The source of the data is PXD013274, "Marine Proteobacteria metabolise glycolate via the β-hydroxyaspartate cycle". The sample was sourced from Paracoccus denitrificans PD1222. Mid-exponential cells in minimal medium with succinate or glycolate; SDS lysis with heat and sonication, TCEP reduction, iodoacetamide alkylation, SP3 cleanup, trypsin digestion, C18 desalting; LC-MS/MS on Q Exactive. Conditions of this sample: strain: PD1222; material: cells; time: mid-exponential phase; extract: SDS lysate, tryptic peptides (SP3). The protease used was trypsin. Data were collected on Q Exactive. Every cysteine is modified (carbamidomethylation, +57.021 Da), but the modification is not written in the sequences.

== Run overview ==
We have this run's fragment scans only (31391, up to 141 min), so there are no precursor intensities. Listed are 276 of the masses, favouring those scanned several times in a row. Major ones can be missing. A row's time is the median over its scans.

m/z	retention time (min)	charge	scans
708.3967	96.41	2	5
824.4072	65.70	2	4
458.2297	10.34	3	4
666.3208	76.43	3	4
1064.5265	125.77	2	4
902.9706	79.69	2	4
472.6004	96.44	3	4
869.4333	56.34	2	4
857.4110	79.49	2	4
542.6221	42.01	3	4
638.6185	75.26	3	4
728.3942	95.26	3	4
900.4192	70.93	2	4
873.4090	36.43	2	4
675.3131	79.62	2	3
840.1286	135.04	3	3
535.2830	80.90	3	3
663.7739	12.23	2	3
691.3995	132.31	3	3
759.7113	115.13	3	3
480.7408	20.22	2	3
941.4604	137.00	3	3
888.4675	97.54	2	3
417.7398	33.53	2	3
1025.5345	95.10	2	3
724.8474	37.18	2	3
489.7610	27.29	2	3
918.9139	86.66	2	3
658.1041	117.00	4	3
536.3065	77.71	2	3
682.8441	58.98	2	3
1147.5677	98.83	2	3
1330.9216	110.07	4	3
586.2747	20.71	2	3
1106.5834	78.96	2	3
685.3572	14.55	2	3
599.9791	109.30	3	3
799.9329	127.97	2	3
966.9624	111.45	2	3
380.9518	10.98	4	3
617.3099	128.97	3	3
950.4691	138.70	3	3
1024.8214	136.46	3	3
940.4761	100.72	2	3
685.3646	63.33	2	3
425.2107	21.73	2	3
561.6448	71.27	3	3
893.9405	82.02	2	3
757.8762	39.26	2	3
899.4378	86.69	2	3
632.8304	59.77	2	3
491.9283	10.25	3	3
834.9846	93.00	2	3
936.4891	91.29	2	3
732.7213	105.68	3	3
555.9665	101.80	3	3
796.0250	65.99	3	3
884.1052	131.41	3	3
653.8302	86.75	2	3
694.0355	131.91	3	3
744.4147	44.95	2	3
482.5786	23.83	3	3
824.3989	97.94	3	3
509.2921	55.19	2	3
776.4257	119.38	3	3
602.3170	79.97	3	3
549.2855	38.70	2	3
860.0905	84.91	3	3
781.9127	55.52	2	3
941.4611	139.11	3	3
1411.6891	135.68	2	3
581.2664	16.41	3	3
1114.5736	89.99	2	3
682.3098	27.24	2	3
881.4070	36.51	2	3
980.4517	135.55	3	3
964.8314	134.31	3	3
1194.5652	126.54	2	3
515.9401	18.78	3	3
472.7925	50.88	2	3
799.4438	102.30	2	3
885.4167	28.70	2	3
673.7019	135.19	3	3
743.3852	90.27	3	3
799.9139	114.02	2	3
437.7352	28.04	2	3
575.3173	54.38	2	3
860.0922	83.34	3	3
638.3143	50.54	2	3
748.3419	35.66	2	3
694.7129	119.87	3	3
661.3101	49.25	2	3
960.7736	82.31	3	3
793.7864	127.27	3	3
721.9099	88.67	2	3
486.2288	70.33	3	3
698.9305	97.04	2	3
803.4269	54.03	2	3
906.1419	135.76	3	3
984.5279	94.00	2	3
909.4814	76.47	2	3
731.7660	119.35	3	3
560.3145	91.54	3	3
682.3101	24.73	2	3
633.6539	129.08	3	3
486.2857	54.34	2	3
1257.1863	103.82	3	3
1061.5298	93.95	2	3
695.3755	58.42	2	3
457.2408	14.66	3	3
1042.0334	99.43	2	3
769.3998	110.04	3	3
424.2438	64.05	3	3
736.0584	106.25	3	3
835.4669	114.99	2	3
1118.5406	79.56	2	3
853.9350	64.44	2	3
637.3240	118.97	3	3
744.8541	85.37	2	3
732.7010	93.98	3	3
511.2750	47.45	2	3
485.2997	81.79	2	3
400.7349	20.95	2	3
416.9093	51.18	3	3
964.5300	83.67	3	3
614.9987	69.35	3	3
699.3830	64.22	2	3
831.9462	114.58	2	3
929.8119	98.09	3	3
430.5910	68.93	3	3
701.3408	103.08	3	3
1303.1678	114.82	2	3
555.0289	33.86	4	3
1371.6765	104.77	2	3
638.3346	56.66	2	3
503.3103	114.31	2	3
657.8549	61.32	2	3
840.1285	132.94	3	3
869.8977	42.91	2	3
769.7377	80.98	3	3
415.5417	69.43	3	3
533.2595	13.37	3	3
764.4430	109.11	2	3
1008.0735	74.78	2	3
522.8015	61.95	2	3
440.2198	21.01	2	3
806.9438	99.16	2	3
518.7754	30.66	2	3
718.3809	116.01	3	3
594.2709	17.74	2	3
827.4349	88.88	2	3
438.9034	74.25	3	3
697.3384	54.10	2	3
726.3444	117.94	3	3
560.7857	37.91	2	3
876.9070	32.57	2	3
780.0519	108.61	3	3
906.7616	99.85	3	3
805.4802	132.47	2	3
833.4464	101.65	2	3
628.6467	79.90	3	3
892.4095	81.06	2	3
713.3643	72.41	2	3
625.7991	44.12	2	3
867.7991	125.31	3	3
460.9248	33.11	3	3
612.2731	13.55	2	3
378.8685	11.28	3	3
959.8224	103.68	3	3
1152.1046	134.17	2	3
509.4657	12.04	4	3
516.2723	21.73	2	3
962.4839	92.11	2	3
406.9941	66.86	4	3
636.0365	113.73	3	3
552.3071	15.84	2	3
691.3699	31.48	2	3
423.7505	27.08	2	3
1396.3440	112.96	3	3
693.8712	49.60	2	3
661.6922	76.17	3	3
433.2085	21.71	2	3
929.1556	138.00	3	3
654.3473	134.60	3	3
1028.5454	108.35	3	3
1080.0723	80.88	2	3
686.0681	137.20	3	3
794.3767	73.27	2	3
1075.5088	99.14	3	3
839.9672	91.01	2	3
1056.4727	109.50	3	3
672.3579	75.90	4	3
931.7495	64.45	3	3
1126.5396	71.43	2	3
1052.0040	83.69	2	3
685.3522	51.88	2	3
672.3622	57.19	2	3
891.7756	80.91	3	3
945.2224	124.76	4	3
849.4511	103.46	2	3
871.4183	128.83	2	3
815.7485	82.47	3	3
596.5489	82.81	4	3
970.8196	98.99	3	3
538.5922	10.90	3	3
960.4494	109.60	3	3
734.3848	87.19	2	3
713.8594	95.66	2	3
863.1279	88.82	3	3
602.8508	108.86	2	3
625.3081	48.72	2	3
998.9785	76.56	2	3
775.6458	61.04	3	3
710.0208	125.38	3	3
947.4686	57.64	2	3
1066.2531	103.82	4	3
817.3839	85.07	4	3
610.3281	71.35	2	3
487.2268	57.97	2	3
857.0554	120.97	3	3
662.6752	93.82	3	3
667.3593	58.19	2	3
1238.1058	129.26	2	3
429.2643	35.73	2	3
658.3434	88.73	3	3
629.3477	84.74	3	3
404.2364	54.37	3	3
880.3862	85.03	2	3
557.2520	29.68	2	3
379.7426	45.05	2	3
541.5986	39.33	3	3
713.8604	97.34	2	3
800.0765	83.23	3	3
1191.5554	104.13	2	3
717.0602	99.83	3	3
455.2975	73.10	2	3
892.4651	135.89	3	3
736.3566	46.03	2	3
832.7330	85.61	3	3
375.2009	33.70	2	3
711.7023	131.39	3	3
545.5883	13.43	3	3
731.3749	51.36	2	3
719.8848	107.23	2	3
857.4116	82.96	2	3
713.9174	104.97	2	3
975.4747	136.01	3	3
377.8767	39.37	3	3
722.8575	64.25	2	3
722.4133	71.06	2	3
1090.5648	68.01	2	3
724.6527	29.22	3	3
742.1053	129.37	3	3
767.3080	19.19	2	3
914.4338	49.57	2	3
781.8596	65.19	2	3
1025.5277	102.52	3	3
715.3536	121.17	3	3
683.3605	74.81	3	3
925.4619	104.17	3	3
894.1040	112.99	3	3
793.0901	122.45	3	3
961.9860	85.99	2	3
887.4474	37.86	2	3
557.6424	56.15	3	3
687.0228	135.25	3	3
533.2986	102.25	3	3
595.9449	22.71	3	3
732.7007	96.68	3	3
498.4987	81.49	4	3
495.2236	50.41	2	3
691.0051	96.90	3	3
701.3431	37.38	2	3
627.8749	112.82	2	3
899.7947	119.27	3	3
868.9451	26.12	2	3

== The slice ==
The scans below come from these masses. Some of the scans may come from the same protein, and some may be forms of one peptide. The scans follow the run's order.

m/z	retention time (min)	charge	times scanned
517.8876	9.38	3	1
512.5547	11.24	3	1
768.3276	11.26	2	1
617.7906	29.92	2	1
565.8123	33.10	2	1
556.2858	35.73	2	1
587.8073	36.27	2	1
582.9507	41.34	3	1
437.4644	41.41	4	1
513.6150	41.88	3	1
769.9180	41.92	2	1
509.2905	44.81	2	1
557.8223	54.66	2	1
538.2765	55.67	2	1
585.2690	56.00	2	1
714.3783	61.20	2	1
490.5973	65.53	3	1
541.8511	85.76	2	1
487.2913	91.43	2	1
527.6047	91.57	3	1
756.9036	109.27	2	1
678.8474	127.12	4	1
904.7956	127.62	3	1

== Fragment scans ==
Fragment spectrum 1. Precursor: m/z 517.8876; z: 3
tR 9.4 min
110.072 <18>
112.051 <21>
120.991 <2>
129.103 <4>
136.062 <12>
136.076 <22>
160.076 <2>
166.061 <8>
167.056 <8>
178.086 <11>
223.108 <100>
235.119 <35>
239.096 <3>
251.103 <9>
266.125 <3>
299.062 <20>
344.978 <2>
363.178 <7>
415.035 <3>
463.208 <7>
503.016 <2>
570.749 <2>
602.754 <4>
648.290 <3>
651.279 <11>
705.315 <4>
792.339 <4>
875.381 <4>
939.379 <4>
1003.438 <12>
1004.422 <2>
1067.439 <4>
Annotation: y3+ 463.208 | y5+ 648.290 | y6+ 705.315 | y7+ 792.339 | y8+ 939.379 | y9+ 1067.439 | y10++ 602.754 | y11++ 651.279 | b2+ 251.103 | y8-CH4SO+ 875.381 | y9-CH4SO+ 1003.438 | y10-CH4SO++ 570.749 | a2+ 223.108 | int(PH) 235.119 | int(HQ) 266.125 | int(PHQ) 363.178 | H immonium 110.072 | Y immonium 136.076
Peptide: SYPHQM[Oxidation]SGGQCQR
Match probability: 0.99
Source protein: ABC transporter related protein (Pden_1668, A1B2M1)

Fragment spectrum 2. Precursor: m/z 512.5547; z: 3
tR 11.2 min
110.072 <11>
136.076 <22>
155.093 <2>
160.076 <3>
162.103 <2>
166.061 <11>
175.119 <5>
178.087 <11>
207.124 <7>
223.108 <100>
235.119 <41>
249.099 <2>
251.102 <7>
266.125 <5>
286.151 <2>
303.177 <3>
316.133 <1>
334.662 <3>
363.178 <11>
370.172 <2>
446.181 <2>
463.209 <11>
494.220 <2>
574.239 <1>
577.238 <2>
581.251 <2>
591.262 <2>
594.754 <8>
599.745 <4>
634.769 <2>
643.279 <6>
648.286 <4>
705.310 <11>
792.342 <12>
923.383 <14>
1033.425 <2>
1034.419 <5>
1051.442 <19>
Relative to scan 1, this peptide measures about 16.00 Da lighter. The peaks in common include scan 1's b2+, y3+, y5+, y6+ and y7+. Moved by the same mass, divided by the ion's charge: scan 1's y8+ to 923.383, y9+ to 1051.442, y10++ to 594.754, y11++ to 643.279.
Annotation: y1+ 175.119 | y2+ 303.177 | y3+ 463.209 | y4+ 591.262 | y5+ 648.286 | y6+ 705.310 | y7+ 792.342 | y8+ 923.383 | y9+ 1051.442 | y10++ 594.754 | y11++ 643.279 | b2+ 251.102 | y2-NH3+ 286.151 | y3-NH3+ 446.181 | y4-NH3+ 574.239 | y5-NH3++ 316.133 | y9-H2O+ 1033.425 | y9-NH3+ 1034.419 | y11-NH3++ 634.769 | a2+ 223.108 | int(PH-CO) 207.124 | int(PH) 235.119 | int(HQ) 266.125 | int(PHQ) 363.178 | int(PHQM) 494.220 | int(PHQMS) 581.251 | H immonium 110.072 | Y immonium 136.076
Peptide: SYPHQMSGGQCQR
Match probability: 0.99
Source protein: ABC transporter related protein (Pden_1668, A1B2M1)

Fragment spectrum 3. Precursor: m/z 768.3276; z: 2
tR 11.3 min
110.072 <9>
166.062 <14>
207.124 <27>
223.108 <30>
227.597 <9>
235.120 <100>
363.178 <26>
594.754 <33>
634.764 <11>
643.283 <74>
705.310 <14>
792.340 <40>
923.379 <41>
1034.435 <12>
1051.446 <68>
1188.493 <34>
Same neutral mass as scan 2, at another charge and at about the same time. The peaks in common include scan 2's y6+, y7+, y8+, y9+, y10++ and y11++.
Annotation: y6+ 705.310 | y7+ 792.340 | y8+ 923.379 | y9+ 1051.446 | y10+ 1188.493 | y10++ 594.754 | y11++ 643.283 | y11-NH3++ 634.764 | a2+ 223.108 | int(PH-CO) 207.124 | int(PH) 235.120 | int(PHQ) 363.178 | H immonium 110.072
Peptide: SYPHQMSGGQCQR
Match probability: 0.99
Source protein: ABC transporter related protein (Pden_1668, A1B2M1)

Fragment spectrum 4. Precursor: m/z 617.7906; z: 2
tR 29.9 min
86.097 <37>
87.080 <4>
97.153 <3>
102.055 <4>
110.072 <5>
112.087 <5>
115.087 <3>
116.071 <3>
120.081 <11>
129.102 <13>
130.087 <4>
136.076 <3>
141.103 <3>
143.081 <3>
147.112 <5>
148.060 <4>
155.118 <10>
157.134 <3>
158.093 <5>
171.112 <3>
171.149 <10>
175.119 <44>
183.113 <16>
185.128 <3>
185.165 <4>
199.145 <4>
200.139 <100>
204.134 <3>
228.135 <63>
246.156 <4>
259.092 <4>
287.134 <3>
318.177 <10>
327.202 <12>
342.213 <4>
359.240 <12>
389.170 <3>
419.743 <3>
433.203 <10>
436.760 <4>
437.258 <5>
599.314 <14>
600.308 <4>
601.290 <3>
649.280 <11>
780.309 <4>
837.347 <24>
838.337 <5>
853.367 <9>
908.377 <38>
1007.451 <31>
Annotation: y1+ 147.112 | y2+ 204.134 | y4+ 318.177 | y5+ 433.203 | y7+ 649.280 | y8+ 780.309 | y9+ 837.347 | y10+ 908.377 | y11+ 1007.451 | b2+ 228.135 | b3+ 327.202 | y1-H2O+ 129.102 | y1-NH3+ 130.087 | b5-H2O+ 437.258 | a2+ 200.139 | int(VA) 171.112 | L/I immonium 86.097
Peptide: NIVAGMTDDGGGK
Match probability: 0.99
Source protein: DUF2147 domain-containing protein (Pden_1885, A1B386)

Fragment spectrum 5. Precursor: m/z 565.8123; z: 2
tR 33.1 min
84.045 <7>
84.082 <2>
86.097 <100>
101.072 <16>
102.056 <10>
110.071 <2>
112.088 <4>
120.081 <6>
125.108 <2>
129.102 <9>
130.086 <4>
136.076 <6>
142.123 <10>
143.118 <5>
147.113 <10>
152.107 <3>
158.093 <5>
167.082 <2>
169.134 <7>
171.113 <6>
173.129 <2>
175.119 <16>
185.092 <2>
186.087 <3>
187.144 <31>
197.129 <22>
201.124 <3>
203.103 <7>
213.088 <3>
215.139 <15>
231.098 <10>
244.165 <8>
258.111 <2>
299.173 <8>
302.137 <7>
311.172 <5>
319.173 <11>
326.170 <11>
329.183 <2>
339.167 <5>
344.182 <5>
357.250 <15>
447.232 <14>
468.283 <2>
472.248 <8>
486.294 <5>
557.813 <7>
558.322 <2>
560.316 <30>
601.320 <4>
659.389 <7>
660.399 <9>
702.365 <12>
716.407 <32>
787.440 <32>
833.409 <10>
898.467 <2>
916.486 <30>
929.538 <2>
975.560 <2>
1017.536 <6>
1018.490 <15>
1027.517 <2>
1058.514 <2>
Annotation: y1+ 175.119 | y3+ 319.173 | y4+ 447.232 | y5+ 560.316 | y6+ 659.389 | y7+ 716.407 | y8+ 787.440 | y9+ 916.486 | y10+ 1017.536 | b2+ 215.139 | b3+ 344.182 | y1-NH3+ 158.093 | b2-H2O+ 197.129 | b3-H2O+ 326.170 | a2+ 187.144 | int(QG) 186.087 | int(TE-CO) 203.103 | int(TE-H2O) 213.088 | int(TE) 231.098 | int(EAG) 258.111 | int(LQG) 299.173 | int(TEA) 302.137 | E-H2O immonium 84.045 | L/I immonium 86.097 | Q immonium 101.072 | E immonium 102.056 | R-NH3 immonium 112.088
Peptide: LTEAGVLQGSR
Match probability: 0.99
Source protein: Transcriptional regulator, AsnC family (Pden_0410, A1AZ30)

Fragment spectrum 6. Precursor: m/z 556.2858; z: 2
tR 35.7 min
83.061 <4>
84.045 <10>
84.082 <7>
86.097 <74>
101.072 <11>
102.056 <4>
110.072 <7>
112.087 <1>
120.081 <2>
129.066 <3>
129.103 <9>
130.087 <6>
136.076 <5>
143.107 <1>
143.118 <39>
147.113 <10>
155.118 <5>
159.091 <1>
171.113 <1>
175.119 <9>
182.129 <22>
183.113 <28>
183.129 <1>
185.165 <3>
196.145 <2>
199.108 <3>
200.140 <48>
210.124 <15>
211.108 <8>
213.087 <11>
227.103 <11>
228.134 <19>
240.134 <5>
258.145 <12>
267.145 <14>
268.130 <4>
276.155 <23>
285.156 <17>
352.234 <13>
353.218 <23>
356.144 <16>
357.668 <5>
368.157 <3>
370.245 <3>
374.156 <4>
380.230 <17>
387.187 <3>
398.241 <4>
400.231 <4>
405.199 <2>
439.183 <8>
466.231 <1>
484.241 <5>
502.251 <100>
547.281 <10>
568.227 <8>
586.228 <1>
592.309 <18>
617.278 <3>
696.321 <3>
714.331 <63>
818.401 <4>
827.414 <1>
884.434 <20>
Annotation: y1+ 147.113 | y2+ 276.155 | y3+ 405.199 | y4+ 502.251 | y5+ 617.278 | y6+ 714.331 | y6++ 357.668 | y7+ 827.414 | y8+ 884.434 | b2+ 228.134 | b3+ 285.156 | b4+ 398.241 | y1-H2O+ 129.103 | y1-NH3+ 130.087 | y2-H2O+ 258.145 | y3-H2O+ 387.187 | y4-H2O+ 484.241 | y6-H2O+ 696.321 | b2-H2O+ 210.124 | b2-NH3+ 211.108 | b3-H2O+ 267.145 | b3-NH3+ 268.130 | b4-H2O+ 380.230 | b6-H2O+ 592.309 | b8-H2O+ 818.401 | a1+ 101.072 | a2+ 200.140 | a4+ 370.245 | p-H2O++ 547.281 | int(GI-CO) 143.118 | int(GI) 171.113 | int(PE-CO) 199.108 | int(PD) 213.087 | int(PE) 227.103 | int(PEE) 356.144 | int(PDPE) 439.183 | int(PDPEE) 568.227 | E-H2O immonium 84.045 | K-NH3 immonium 84.082 | L/I immonium 86.097 | E immonium 102.056
Peptide: QVGIPDPEEK
Match probability: 0.99
Source protein: ABC transporter related protein (Pden_1668, A1B2M1)

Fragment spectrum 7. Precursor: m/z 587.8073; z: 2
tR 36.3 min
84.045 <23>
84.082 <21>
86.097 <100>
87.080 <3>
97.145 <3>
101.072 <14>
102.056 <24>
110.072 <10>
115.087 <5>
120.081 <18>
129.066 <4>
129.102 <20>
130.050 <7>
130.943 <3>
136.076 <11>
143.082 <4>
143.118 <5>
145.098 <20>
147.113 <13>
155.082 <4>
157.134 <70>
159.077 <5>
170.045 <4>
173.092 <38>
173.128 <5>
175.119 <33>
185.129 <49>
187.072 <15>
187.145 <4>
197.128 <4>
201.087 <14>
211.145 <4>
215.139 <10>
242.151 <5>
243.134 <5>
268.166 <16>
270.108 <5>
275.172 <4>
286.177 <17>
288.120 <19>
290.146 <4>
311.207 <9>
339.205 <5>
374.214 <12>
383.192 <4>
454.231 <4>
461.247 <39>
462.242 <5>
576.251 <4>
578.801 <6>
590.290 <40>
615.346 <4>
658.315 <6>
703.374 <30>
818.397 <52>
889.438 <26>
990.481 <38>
Annotation: y1+ 175.119 | y4+ 374.214 | y5+ 461.247 | y6+ 590.290 | y7+ 703.374 | y8+ 818.397 | y9+ 889.438 | y10+ 990.481 | b2+ 185.129 | b3+ 286.177 | b3-H2O+ 268.166 | b4-H2O+ 339.205 | b5-H2O+ 454.231 | a2+ 157.134 | p-H2O++ 578.801 | int(GA-CO) 101.072 | int(AA-CO) 115.087 | int(GA) 129.066 | int(AA) 143.082 | int(TA-CO) 145.098 | int(TA-H2O) 155.082 | int(AD-CO) 159.077 | int(TA) 173.092 | int(AD) 187.072 | int(LT-CO) 187.145 | int(LT-H2O) 197.128 | int(LT) 215.139 | int(LE) 243.134 | int(TAD-H2O) 270.108 | int(TAD) 288.120 | E-H2O immonium 84.045 | L/I immonium 86.097 | E immonium 102.056
Peptide: ALTADLESGAAR
Match probability: 0.99
Source protein: Signal transduction histidine kinase regulating citrate/malate metabolism (Pden_0539, A1AZF7)

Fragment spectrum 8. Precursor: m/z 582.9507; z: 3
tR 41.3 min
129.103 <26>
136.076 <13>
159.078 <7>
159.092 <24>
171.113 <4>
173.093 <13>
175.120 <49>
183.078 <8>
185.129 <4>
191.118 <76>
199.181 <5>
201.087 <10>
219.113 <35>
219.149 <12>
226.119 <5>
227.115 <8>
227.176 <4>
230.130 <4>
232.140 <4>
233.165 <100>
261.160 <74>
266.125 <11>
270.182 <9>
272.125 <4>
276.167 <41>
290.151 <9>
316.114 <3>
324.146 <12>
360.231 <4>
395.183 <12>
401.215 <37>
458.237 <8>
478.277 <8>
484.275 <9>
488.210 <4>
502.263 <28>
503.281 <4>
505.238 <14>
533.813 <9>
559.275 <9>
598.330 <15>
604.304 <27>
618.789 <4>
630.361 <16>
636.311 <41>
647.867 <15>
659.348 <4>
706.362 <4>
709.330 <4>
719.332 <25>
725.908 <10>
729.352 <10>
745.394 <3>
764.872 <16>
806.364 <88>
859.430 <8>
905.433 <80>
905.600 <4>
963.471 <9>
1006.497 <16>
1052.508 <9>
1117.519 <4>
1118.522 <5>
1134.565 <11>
Annotation: y1+ 175.120 | y3+ 401.215 | y4+ 502.263 | y5+ 630.361 | y6+ 745.394 | y7+ 859.430 | y8+ 1006.497 | y9+ 1134.565 | y10++ 636.311 | y11++ 729.352 | y12++ 764.872 | y13+++ 559.275 | b2+ 219.113 | b3+ 290.151 | a2+ 191.118 | int(AWH) 395.183 | int(FNDK) 505.238 | W immonium 159.092
Peptide: AFAWHQFNDKTPER
Match probability: 0.99
Source protein: Signal transduction histidine kinase regulating citrate/malate metabolism (Pden_0539, A1AZF7)

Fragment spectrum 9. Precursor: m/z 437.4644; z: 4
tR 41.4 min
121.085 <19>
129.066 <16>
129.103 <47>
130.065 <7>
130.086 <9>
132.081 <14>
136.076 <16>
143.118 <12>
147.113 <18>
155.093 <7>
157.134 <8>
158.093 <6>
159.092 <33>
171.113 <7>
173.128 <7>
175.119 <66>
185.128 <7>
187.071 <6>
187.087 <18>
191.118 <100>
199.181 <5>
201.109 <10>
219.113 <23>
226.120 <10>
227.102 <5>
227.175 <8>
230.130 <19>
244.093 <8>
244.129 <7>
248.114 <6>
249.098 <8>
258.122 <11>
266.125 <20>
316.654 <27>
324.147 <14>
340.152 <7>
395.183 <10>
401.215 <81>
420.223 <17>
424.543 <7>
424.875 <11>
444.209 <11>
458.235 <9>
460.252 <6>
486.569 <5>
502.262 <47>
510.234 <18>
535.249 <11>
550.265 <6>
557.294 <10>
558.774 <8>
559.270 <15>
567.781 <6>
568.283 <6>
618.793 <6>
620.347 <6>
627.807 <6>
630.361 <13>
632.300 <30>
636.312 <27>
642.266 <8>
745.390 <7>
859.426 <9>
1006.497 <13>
Same neutral mass as scan 8, at another charge and at about the same time. The peaks in common include scan 8's y3+, y4+, y5+, y6+, y7+, y8+, y10++ and y13+++.
Annotation: y1+ 175.119 | y3+ 401.215 | y3++ 201.109 | y4+ 502.262 | y5+ 630.361 | y6+ 745.390 | y7+ 859.426 | y8+ 1006.497 | y9++ 567.781 | y10++ 636.312 | y10+++ 424.543 | y11+++ 486.569 | y13+++ 559.270 | b2+ 219.113 | y1-NH3+ 158.093 | y9-H2O++ 558.774 | a2+ 191.118 | int(PE) 227.102 | int(AW-CO) 230.130 | int(DK) 244.129 | int(AW) 258.122 | int(HQ) 266.125 | int(WH) 324.147 | int(AWH) 395.183 | W immonium 159.092 | y10+++ 13C 424.875 | y9++ 13C 568.283
Peptide: AFAWHQFNDKTPER
Match probability: 0.99
Source protein: Signal transduction histidine kinase regulating citrate/malate metabolism (Pden_0539, A1AZF7)

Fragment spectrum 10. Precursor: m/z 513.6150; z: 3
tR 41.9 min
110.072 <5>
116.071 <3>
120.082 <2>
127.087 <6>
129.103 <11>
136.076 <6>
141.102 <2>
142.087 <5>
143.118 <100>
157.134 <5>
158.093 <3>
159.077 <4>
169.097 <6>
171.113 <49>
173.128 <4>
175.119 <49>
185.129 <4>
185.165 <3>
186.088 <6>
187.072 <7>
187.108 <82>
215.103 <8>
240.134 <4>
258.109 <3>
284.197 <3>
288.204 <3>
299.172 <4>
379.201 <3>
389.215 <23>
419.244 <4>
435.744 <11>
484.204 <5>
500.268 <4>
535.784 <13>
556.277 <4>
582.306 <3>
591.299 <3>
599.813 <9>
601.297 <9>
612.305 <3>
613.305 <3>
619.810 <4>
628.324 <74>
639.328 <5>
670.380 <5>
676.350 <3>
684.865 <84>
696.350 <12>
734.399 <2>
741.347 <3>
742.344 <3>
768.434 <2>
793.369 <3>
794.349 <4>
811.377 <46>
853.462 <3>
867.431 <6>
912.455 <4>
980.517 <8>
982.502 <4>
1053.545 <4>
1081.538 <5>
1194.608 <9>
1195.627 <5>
Annotation: y1+ 175.119 | y3+ 389.215 | y5+ 601.297 | y6++ 379.201 | y7++ 435.744 | y8++ 500.268 | y9++ 535.784 | y10++ 599.813 | y11++ 628.324 | y12++ 684.865 | y13++ 734.399 | b2+ 171.113 | b3+ 284.197 | y1-NH3+ 158.093 | y8-NH3+ 982.502 | y10-NH3++ 591.299 | y11-NH3++ 619.810 | y12-NH3++ 676.350 | a2+ 143.118 | int(GQ) 186.088 | int(DV-CO) 187.108 | int(DV) 215.103 | int(LGQ) 299.172
Peptide: AVLGQAEIRPDVDR
Match probability: 0.99
Source protein: Signal transduction histidine kinase regulating citrate/malate metabolism (Pden_0539, A1AZF7)

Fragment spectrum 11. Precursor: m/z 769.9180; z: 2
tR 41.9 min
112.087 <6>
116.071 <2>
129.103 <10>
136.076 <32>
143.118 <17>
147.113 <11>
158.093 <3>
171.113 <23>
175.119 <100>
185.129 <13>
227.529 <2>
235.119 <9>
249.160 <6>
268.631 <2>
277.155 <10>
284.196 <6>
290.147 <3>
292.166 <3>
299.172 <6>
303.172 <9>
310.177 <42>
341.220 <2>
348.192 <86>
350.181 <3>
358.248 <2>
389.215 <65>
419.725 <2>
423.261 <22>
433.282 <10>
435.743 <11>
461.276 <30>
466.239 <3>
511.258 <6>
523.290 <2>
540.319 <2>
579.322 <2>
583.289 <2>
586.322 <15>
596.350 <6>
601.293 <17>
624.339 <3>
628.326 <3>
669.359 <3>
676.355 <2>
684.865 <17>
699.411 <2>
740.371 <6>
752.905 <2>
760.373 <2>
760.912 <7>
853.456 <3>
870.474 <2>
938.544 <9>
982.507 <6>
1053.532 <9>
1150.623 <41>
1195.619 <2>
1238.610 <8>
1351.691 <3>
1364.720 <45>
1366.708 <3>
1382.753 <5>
Same neutral mass as scan 10, at another charge and at about the same time. Recurring here: that scan's b2+, b3+, y1+, y3+, y5+, y7++, y11++ and y12++.
Annotation: y1+ 175.119 | y2+ 290.147 | y3+ 389.215 | y5+ 601.293 | y7+ 870.474 | y7++ 435.743 | y11++ 628.326 | y12++ 684.865 | b2+ 171.113 | b3+ 284.196 | b4+ 341.220 | b6+ 540.319 | b7+ 669.359 | b9+ 938.544 | b11+ 1150.623 | b13+ 1364.720 | y1-NH3+ 158.093 | y5-H2O+ 583.289 | y6-NH3+ 740.371 | y7-NH3+ 853.456 | y8-NH3+ 982.507 | y9-NH3+ 1053.532 | y11-NH3+ 1238.610 | y12-NH3+ 1351.691 | y12-NH3++ 676.355 | b6-NH3+ 523.290 | a2+ 143.118 | p-H2O++ 760.912 | int(LGQ) 299.172 | R-NH3 immonium 112.087
Peptide: AVLGQAEIRPDVDR
Match probability: 0.99
Source protein: Signal transduction histidine kinase regulating citrate/malate metabolism (Pden_0539, A1AZF7)

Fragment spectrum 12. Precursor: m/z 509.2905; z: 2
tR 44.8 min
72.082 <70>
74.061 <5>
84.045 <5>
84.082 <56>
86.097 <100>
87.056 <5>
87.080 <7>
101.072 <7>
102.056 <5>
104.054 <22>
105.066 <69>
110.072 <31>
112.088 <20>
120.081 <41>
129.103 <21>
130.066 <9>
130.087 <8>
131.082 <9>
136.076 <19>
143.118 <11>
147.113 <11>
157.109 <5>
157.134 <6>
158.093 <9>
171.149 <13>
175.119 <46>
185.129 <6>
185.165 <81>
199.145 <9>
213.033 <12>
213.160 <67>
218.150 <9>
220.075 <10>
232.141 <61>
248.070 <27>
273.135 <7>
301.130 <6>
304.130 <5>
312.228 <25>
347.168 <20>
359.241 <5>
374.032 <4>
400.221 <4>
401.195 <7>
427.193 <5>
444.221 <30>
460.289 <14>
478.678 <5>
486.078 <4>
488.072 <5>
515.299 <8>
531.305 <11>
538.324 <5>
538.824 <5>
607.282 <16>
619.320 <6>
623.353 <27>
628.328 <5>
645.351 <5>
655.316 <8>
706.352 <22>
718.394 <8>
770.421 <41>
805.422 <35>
Annotation: y1+ 175.119 | y2+ 232.141 | y3+ 347.168 | y4+ 444.221 | y5+ 607.282 | y6+ 706.352 | y7+ 805.422 | b2+ 213.160 | b3+ 312.228 | y1-H2O+ 157.109 | y1-NH3+ 158.093 | y4-NH3+ 427.193 | a2+ 185.165 | int(VV-CO) 171.149 | int(VV) 199.145 | V immonium 72.082 | L/I immonium 86.097 | R-NH3 immonium 112.088 | Y immonium 136.076
Peptide: VIVVYPDGR
Match probability: 0.99
Source protein: Signal transduction histidine kinase regulating citrate/malate metabolism (Pden_0539, A1AZF7)
Apparently also in the isolation window: SCFYTAIR, 2+, precursor 509.24. Ions: b2+ 248.070 | y3+ 359.241 | y4+ 460.289 | y5+ 623.353 | y6+ 770.421

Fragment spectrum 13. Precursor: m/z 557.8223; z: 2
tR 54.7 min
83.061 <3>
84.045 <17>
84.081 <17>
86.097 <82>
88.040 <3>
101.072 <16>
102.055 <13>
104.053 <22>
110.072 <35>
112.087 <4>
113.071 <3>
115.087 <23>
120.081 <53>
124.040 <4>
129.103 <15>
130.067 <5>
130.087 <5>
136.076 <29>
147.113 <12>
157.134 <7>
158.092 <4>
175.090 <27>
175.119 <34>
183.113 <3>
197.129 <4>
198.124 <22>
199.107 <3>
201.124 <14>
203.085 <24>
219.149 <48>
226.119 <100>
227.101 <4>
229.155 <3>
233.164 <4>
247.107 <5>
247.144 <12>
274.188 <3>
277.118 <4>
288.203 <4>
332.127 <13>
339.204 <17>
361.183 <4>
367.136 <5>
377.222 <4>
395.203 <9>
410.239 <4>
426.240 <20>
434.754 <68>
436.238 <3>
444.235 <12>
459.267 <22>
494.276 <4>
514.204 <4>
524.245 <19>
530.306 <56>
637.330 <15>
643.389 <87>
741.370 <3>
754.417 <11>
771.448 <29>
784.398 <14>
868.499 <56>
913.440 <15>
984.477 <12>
Annotation: y1+ 175.119 | y2+ 274.188 | y4+ 459.267 | y5+ 530.306 | y6+ 643.389 | y7+ 771.448 | y8+ 868.499 | y8++ 434.754 | b2+ 247.144 | y1-NH3+ 158.092 | y7-NH3+ 754.417 | y8-NH3++ 426.240 | a2+ 219.149 | int(PQ-CO) 198.124 | int(PQ) 226.119 | int(PQI) 339.204 | int(PQIA) 410.239 | Q-NH3 immonium 84.045 | L/I immonium 86.097 | Q immonium 101.072 | R-NH3 immonium 112.087 | F immonium 120.081
Peptide: VFPQIAGQVR
Match probability: 0.99
Source protein: Thioesterase domain-containing protein (Pden_2968, A1B6A8)

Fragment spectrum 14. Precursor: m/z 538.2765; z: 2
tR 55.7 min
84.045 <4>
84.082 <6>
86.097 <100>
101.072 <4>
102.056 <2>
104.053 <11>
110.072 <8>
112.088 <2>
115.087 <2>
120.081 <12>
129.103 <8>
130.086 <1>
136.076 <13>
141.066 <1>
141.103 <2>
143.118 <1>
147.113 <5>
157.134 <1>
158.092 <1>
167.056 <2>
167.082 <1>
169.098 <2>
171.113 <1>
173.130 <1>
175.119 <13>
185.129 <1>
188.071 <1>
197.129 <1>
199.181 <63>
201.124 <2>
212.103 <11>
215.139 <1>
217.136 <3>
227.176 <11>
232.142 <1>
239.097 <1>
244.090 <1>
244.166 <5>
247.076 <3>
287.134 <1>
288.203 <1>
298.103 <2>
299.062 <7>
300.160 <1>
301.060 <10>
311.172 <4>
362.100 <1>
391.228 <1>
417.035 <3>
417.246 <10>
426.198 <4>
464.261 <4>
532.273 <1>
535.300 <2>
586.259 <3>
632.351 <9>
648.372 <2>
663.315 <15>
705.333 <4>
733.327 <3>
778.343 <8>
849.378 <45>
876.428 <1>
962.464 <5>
Annotation: y1+ 175.119 | y3+ 417.246 | y4+ 532.273 | y5+ 663.315 | y6+ 778.343 | y7+ 849.378 | y8+ 962.464 | b2+ 227.176 | y1-NH3+ 158.092 | y2-NH3+ 287.134 | a2+ 199.181 | int(IA-CO) 157.134 | int(IA) 185.129 | int(DM) 247.076 | int(DMD) 362.100 | E-H2O immonium 84.045 | L/I immonium 86.097 | E immonium 102.056 | M immonium 104.053 | R-NH3 immonium 112.088
Peptide: LIADMDLER
Match probability: 0.99
Source protein: Transcriptional regulator, AsnC family (Pden_0410, A1AZ30)

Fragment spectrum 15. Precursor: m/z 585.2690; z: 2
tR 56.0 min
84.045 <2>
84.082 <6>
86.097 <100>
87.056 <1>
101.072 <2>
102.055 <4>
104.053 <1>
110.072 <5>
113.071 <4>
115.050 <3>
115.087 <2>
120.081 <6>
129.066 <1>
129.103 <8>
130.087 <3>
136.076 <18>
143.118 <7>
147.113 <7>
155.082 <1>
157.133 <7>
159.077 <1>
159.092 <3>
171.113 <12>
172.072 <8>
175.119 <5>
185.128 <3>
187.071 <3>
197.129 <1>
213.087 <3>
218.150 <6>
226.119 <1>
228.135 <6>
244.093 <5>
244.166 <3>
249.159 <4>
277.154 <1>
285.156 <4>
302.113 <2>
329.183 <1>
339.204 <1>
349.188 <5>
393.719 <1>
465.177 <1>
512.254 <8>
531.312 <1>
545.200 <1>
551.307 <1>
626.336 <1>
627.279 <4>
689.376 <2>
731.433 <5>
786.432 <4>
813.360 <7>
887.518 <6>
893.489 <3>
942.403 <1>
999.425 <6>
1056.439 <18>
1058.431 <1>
Annotation: y1+ 147.113 | y2+ 218.150 | y3+ 349.188 | y4+ 512.254 | y5+ 627.279 | y6+ 813.360 | y7+ 942.403 | y8+ 999.425 | y9+ 1056.439 | b2+ 171.113 | b3+ 228.135 | y1-H2O+ 129.103 | y1-NH3+ 130.087 | a2+ 143.118 | int(GG-CO) 87.056 | int(GG) 115.050 | int(GE-CO) 159.077 | int(GE) 187.071 | int(GGE) 244.093 | int(WD) 302.113 | int(WDY) 465.177 | E-H2O immonium 84.045 | K-NH3 immonium 84.082 | L/I immonium 86.097 | E immonium 102.055 | M immonium 104.053 | Y immonium 136.076 | W immonium 159.092
Peptide: IGGEWDYMAK
Match probability: 0.99
Source protein: Transcriptional regulator, AsnC family (Pden_0410, A1AZ30)

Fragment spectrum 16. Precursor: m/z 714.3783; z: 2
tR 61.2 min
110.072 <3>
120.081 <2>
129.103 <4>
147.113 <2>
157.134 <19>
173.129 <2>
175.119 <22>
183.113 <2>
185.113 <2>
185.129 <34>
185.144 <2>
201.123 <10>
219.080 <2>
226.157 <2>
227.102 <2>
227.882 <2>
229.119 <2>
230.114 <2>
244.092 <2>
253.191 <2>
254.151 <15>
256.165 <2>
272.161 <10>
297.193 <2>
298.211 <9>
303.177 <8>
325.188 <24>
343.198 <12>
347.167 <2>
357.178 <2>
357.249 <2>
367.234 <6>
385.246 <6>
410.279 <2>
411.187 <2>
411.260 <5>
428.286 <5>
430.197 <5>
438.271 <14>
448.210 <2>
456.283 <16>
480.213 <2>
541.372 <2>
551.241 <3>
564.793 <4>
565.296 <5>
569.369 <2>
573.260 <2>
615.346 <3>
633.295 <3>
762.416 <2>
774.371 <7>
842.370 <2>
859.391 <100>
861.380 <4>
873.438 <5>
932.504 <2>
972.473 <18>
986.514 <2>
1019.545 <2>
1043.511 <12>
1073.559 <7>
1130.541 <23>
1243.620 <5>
Annotation: y1+ 175.119 | y3+ 347.167 | y4+ 448.210 | y6+ 633.295 | y8+ 859.391 | y8++ 430.197 | y9+ 972.473 | y10+ 1043.511 | y11+ 1130.541 | y12+ 1243.620 | b2+ 185.129 | b3+ 298.211 | b4+ 385.246 | b5+ 456.283 | b6+ 569.369 | y8-NH3+ 842.370 | b4-H2O+ 367.234 | b5-H2O+ 438.271 | a2+ 157.134 | a4+ 357.249 | a5+ 428.286 | a6+ 541.372 | int(LS-CO) 173.129 | int(LS-H2O) 183.113 | int(LS) 201.123 | int(PE) 227.102 | int(ATG) 230.114 | int(EN) 244.092 | int(LSA-H2O) 254.151 | int(LSA) 272.161
Peptide: ALLSALPENATGDR
Match probability: 0.99
Source protein: ABC transporter related protein (Pden_1668, A1B2M1)

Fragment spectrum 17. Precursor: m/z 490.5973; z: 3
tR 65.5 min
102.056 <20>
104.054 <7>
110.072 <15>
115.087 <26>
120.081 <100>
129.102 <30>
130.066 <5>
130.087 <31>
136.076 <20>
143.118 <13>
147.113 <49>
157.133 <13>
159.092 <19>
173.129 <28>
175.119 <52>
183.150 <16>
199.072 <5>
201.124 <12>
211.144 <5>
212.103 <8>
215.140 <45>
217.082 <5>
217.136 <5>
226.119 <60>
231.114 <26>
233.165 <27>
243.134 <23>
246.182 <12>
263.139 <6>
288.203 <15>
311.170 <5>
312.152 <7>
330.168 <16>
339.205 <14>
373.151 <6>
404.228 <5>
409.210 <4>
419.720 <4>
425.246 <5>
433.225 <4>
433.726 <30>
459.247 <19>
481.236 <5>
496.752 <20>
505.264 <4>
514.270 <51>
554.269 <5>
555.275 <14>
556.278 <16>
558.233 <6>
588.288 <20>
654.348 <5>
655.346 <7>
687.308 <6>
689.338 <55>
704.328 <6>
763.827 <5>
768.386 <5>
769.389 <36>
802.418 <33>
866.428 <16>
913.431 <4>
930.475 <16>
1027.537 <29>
Annotation: y1+ 175.119 | y3+ 459.247 | y4+ 588.288 | y5+ 689.338 | y6+ 802.418 | y7+ 930.475 | y8+ 1027.537 | y8++ 514.270 | b2+ 243.134 | b3+ 330.168 | y8-H2O++ 505.264 | b3-H2O+ 312.152 | b4-H2O+ 425.246 | a2+ 215.140 | int(SL-CO) 173.129 | int(LP-CO) 183.150 | int(ES-H2O) 199.072 | int(SL) 201.124 | int(LP) 211.144 | int(ES) 217.082 | int(PQ) 226.119 | int(LPQ) 339.205 | E immonium 102.056 | H immonium 110.072 | F immonium 120.081
Peptide: IESLPQITEFHR
Match probability: 0.99
Source protein: Transcriptional regulator, AsnC family (Pden_0410, A1AZ30)

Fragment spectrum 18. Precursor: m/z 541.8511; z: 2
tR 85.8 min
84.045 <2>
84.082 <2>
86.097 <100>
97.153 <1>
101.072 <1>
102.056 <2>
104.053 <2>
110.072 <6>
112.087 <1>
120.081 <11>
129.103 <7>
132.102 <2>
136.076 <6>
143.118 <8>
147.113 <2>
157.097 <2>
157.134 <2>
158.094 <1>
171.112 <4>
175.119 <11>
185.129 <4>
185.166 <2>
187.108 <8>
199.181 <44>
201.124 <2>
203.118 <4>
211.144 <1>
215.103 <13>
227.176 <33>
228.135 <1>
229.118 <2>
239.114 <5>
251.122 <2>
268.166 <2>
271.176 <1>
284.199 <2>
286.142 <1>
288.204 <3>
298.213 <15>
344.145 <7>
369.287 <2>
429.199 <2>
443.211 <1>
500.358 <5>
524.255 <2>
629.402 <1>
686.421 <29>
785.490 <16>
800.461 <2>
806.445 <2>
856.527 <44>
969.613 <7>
Annotation: y1+ 175.119 | y2+ 288.204 | y4+ 500.358 | y5+ 629.402 | y6+ 686.421 | y7+ 785.490 | y8+ 856.527 | y9+ 969.613 | b2+ 227.176 | b3+ 298.213 | y1-NH3+ 158.094 | y2-NH3+ 271.176 | a2+ 199.181 | int(VG-CO) 129.103 | int(AV-CO) 143.118 | int(VG) 157.097 | int(LA-CO) 157.134 | int(AV) 171.112 | int(LA) 185.129 | int(EV-CO) 201.124 | int(AVG) 228.135 | int(EV) 229.118 | int(LAV) 284.199 | int(VGE) 286.142 | E-H2O immonium 84.045 | L/I immonium 86.097 | E immonium 102.056 | R-NH3 immonium 112.087
Peptide: ILAVGEVLIR
Match probability: 0.99
Source protein: Thioesterase domain-containing protein (Pden_2968, A1B6A8)

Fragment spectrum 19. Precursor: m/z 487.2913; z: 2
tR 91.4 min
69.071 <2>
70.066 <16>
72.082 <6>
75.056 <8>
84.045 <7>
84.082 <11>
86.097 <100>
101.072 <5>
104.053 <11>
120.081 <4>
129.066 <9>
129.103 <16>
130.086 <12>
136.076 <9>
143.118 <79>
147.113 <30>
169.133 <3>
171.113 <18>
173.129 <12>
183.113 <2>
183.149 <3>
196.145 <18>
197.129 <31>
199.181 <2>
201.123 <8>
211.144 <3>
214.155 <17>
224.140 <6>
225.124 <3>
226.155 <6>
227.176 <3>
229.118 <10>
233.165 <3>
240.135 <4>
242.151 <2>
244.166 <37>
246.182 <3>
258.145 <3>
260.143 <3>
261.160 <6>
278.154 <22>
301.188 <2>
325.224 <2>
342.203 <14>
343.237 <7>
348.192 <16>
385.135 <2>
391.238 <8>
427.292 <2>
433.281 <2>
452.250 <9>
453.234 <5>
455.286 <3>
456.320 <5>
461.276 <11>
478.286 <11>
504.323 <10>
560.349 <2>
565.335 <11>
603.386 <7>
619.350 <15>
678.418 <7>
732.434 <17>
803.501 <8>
Annotation: y1+ 147.113 | y2+ 278.154 | y3+ 391.238 | y4+ 504.323 | y5+ 619.350 | y6+ 732.434 | b2+ 242.151 | y1-H2O+ 129.103 | y1-NH3+ 130.086 | y2-H2O+ 260.143 | b2-H2O+ 224.140 | b2-NH3+ 225.124 | b4-H2O+ 452.250 | b4-NH3+ 453.234 | b5-H2O+ 565.335 | b6-H2O+ 678.418 | a1+ 101.072 | a2+ 214.155 | p-H2O++ 478.286 | int(IL-CO) 199.181 | int(LD-CO) 201.123 | int(IL) 227.176 | int(LD) 229.118 | int(ILD) 342.203 | int(ILDL) 455.286 | Q-NH3 immonium 84.045 | K-NH3 immonium 84.082 | L/I immonium 86.097 | M immonium 104.053
Peptide: QILDLLMK
Match probability: 0.99
Source protein: ABC transporter related protein (Pden_1668, A1B2M1)
Apparently also in the isolation window: GISLFIVPK, 2+, precursor 487.31. Ions: b2+ 171.113 | y2+ 244.166 | b3+ 258.145 | y3+ 343.237 | y4+ 456.320 | y5+ 603.386 | y7+ 803.501

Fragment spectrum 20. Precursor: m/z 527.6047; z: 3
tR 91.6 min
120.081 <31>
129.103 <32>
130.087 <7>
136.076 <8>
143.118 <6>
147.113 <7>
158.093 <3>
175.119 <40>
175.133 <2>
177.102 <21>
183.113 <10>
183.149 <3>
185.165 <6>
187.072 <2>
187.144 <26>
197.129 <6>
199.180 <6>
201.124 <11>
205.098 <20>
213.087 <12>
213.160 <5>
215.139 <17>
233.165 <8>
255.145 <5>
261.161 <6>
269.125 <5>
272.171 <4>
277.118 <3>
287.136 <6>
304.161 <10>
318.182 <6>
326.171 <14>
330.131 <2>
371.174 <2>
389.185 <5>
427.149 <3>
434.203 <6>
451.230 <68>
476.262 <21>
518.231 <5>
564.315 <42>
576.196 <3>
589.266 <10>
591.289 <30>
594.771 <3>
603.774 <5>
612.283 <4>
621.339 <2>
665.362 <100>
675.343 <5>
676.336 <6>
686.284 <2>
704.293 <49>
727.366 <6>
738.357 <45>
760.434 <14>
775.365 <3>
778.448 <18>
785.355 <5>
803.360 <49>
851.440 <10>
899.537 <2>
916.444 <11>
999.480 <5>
Annotation: y1+ 175.119 | y2+ 304.161 | y3+ 451.230 | y4+ 564.315 | y5+ 665.362 | y6+ 778.448 | b3+ 389.185 | b4+ 518.231 | b5+ 589.266 | b6+ 704.293 | b7+ 803.360 | b8+ 916.444 | y1-NH3+ 158.093 | y2-NH3+ 287.136 | y3-NH3+ 434.203 | y6-H2O+ 760.434 | b3-H2O+ 371.174 | b6-H2O+ 686.284 | b7-H2O+ 785.355 | b9-H2O+ 999.480 | a7+ 775.365 | int(VL-CO) 185.165 | int(AD) 187.072 | int(LT-CO) 187.144 | int(LT-H2O) 197.129 | int(VL) 213.160 | int(LT) 215.139 | int(LF-CO) 233.165 | int(LF) 261.161 | int(FE) 277.118 | int(EEA) 330.131 | F immonium 120.081
Peptide: KMEEADVLTLFER
Match probability: 0.99
Source protein: ABC transporter related protein (Pden_1668, A1B2M1)

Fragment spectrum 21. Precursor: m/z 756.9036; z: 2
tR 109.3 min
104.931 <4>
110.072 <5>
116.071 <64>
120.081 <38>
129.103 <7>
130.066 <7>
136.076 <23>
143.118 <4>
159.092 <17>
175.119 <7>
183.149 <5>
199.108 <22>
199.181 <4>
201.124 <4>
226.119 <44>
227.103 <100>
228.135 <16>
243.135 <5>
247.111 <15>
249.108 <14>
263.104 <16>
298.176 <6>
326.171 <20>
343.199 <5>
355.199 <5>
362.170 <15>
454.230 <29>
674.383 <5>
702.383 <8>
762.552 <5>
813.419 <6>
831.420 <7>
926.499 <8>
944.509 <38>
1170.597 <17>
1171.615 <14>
Annotation: y1+ 116.071 | y3+ 343.199 | b7+ 702.383 | b9+ 944.509 | b11+ 1170.597 | y2-H2O+ 226.119 | y2-NH3+ 227.103 | y3-NH3+ 326.171 | y4-H2O+ 454.230 | b9-H2O+ 926.499 | a2+ 183.149 | a7+ 674.383 | int(PT) 199.108 | int(TV) 201.124 | int(VQ) 228.135 | int(LE) 243.135 | int(PTV) 298.176 | int(PTVG) 355.199 | F immonium 120.081
Peptide: LPTVGSFLEPEVQP
Match probability: 0.90
Source protein: ABC transporter related protein (Pden_1668, A1B2M1)

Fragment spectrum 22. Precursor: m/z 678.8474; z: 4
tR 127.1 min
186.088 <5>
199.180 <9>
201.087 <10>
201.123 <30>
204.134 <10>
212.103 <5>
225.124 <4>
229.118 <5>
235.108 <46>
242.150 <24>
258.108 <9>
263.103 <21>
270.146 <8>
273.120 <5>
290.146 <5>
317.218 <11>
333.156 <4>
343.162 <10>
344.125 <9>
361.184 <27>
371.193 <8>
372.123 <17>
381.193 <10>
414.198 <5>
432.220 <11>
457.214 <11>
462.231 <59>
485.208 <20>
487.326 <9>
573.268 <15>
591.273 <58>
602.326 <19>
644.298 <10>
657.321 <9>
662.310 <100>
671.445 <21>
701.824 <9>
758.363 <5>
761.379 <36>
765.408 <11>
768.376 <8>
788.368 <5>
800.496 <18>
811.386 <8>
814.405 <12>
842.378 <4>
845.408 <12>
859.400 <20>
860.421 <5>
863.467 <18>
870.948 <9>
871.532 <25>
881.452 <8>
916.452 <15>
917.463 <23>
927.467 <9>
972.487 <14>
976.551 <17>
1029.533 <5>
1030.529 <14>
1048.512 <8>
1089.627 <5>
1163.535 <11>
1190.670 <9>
Annotation: y2+ 290.146 | y3+ 361.184 | y4+ 462.231 | y5+ 591.273 | y6+ 662.310 | y7+ 761.379 | y7++ 381.193 | y9+ 917.463 | y10+ 1048.512 | y11+ 1163.535 | y15++ 814.405 | y16++ 870.948 | b2+ 242.150 | b3+ 371.193 | b6+ 657.321 | b7+ 788.368 | b8+ 859.400 | b9+ 972.487 | y2-NH3+ 273.120 | y5-H2O+ 573.268 | y6-H2O+ 644.298 | b2-NH3+ 225.124 | b8-NH3+ 842.378 | int(AE) 201.087 | int(QE) 258.108
Peptide: LQEQTGMALILITHDMGVVAETADR
Match probability: 0.99
Source protein: ABC transporter related protein (Pden_1668, A1B2M1)
Apparently also in the isolation window: DINAFLDNVLANEGLAADR, 3+, precursor 677.68. Ions: b2+ 229.118 | b3+ 343.162 | b4+ 414.198 | y4+ 432.220 | y6+ 602.326 | y8+ 845.408 | y9+ 916.452 | y10+ 1029.533

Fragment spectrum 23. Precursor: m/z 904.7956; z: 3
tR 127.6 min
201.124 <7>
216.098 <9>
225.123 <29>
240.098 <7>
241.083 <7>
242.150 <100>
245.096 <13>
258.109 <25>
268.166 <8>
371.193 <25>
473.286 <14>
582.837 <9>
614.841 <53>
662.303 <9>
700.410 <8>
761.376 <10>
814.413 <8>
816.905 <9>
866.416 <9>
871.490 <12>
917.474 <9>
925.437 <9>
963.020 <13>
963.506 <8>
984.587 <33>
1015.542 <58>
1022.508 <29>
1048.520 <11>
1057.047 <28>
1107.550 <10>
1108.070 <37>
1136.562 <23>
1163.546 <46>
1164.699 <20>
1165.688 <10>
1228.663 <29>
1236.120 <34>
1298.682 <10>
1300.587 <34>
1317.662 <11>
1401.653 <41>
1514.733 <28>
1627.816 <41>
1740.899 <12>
Same neutral mass as scan 22, in a different charge state. Shared peaks include that scan's b2+, b3+, y6+, y7+, y9+, y10+, y11+ and y15++.
Annotation: y6+ 662.303 | y7+ 761.376 | y9+ 917.474 | y10+ 1048.520 | y11+ 1163.546 | y12+ 1300.587 | y13+ 1401.653 | y14+ 1514.733 | y15+ 1627.816 | y15++ 814.413 | y16+ 1740.899 | y18++ 963.020 | y20++ 1057.047 | y23++ 1236.120 | b2+ 242.150 | b3+ 371.193 | b2-NH3+ 225.123 | int(QE-H2O) 240.098 | int(QE) 258.109
Peptide: LQEQTGMALILITHDMGVVAETADR
Match probability: 0.99
Source protein: ABC transporter related protein (Pden_1668, A1B2M1)

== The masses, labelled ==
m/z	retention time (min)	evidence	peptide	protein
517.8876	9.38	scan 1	SYPHQM[Oxidation]SGGQCQR	ABC transporter related protein (A1B2M1)
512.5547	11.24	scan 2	SYPHQMSGGQCQR	ABC transporter related protein (A1B2M1)
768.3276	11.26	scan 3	SYPHQMSGGQCQR	ABC transporter related protein (A1B2M1)
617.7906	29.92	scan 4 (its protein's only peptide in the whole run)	NIVAGMTDDGGGK	DUF2147 domain-containing protein (A1B386) (rests on one peptide)
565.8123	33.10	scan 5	LTEAGVLQGSR	Transcriptional regulator, AsnC family (A1AZ30)
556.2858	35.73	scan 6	QVGIPDPEEK	ABC transporter related protein (A1B2M1)
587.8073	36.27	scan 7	ALTADLESGAAR	Signal transduction histidine kinase regulating citrate/malate metabolism (A1AZF7)
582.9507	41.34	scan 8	AFAWHQFNDKTPER	Signal transduction histidine kinase regulating citrate/malate metabolism (A1AZF7)
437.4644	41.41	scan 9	AFAWHQFNDKTPER	Signal transduction histidine kinase regulating citrate/malate metabolism (A1AZF7)
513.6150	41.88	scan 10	AVLGQAEIRPDVDR	Signal transduction histidine kinase regulating citrate/malate metabolism (A1AZF7)
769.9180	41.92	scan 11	AVLGQAEIRPDVDR	Signal transduction histidine kinase regulating citrate/malate metabolism (A1AZF7)
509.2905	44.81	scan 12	VIVVYPDGR	Signal transduction histidine kinase regulating citrate/malate metabolism (A1AZF7)
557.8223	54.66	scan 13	VFPQIAGQVR	Thioesterase domain-containing protein (A1B6A8)
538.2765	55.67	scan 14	LIADMDLER	Transcriptional regulator, AsnC family (A1AZ30)
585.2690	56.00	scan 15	IGGEWDYMAK	Transcriptional regulator, AsnC family (A1AZ30)
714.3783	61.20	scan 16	ALLSALPENATGDR	ABC transporter related protein (A1B2M1)
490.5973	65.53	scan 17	IESLPQITEFHR	Transcriptional regulator, AsnC family (A1AZ30)
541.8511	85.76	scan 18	ILAVGEVLIR	Thioesterase domain-containing protein (A1B6A8)
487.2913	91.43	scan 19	QILDLLMK	ABC transporter related protein (A1B2M1)
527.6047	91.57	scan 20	KMEEADVLTLFER	ABC transporter related protein (A1B2M1)
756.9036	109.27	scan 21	LPTVGSFLEPEVQP	ABC transporter related protein (A1B2M1)
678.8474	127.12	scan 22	LQEQTGMALILITHDMGVVAETADR	ABC transporter related protein (A1B2M1)
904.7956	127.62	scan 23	LQEQTGMALILITHDMGVVAETADR	ABC transporter related protein (A1B2M1)

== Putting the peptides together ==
- Scans 1, 2, 3, 6, 16, 19, 20, 21, 22 and 23: 7 peptides of ABC transporter related protein (Pden_1668, A1B2M1). These scans cover residues 137-146, 149-161, 191-223, 232-244 and 252-279 of its 279 residues.
- Scans 5, 14, 15 and 17: 4 peptides of Transcriptional regulator, AsnC family (Pden_0410, A1AZ30). These scans cover residues 48-58, 93-114 and 130-138 of its 157 residues.
- Scans 7, 8, 9, 10, 11 and 12: 4 peptides of Signal transduction histidine kinase regulating citrate/malate metabolism (Pden_0539, A1AZF7). These scans cover residues 108-156 of its 160 residues.
- Scans 13 and 18: 2 peptides of Thioesterase domain-containing protein (Pden_2968, A1B6A8). These scans cover residues 17-26 and 110-119 of its 140 residues.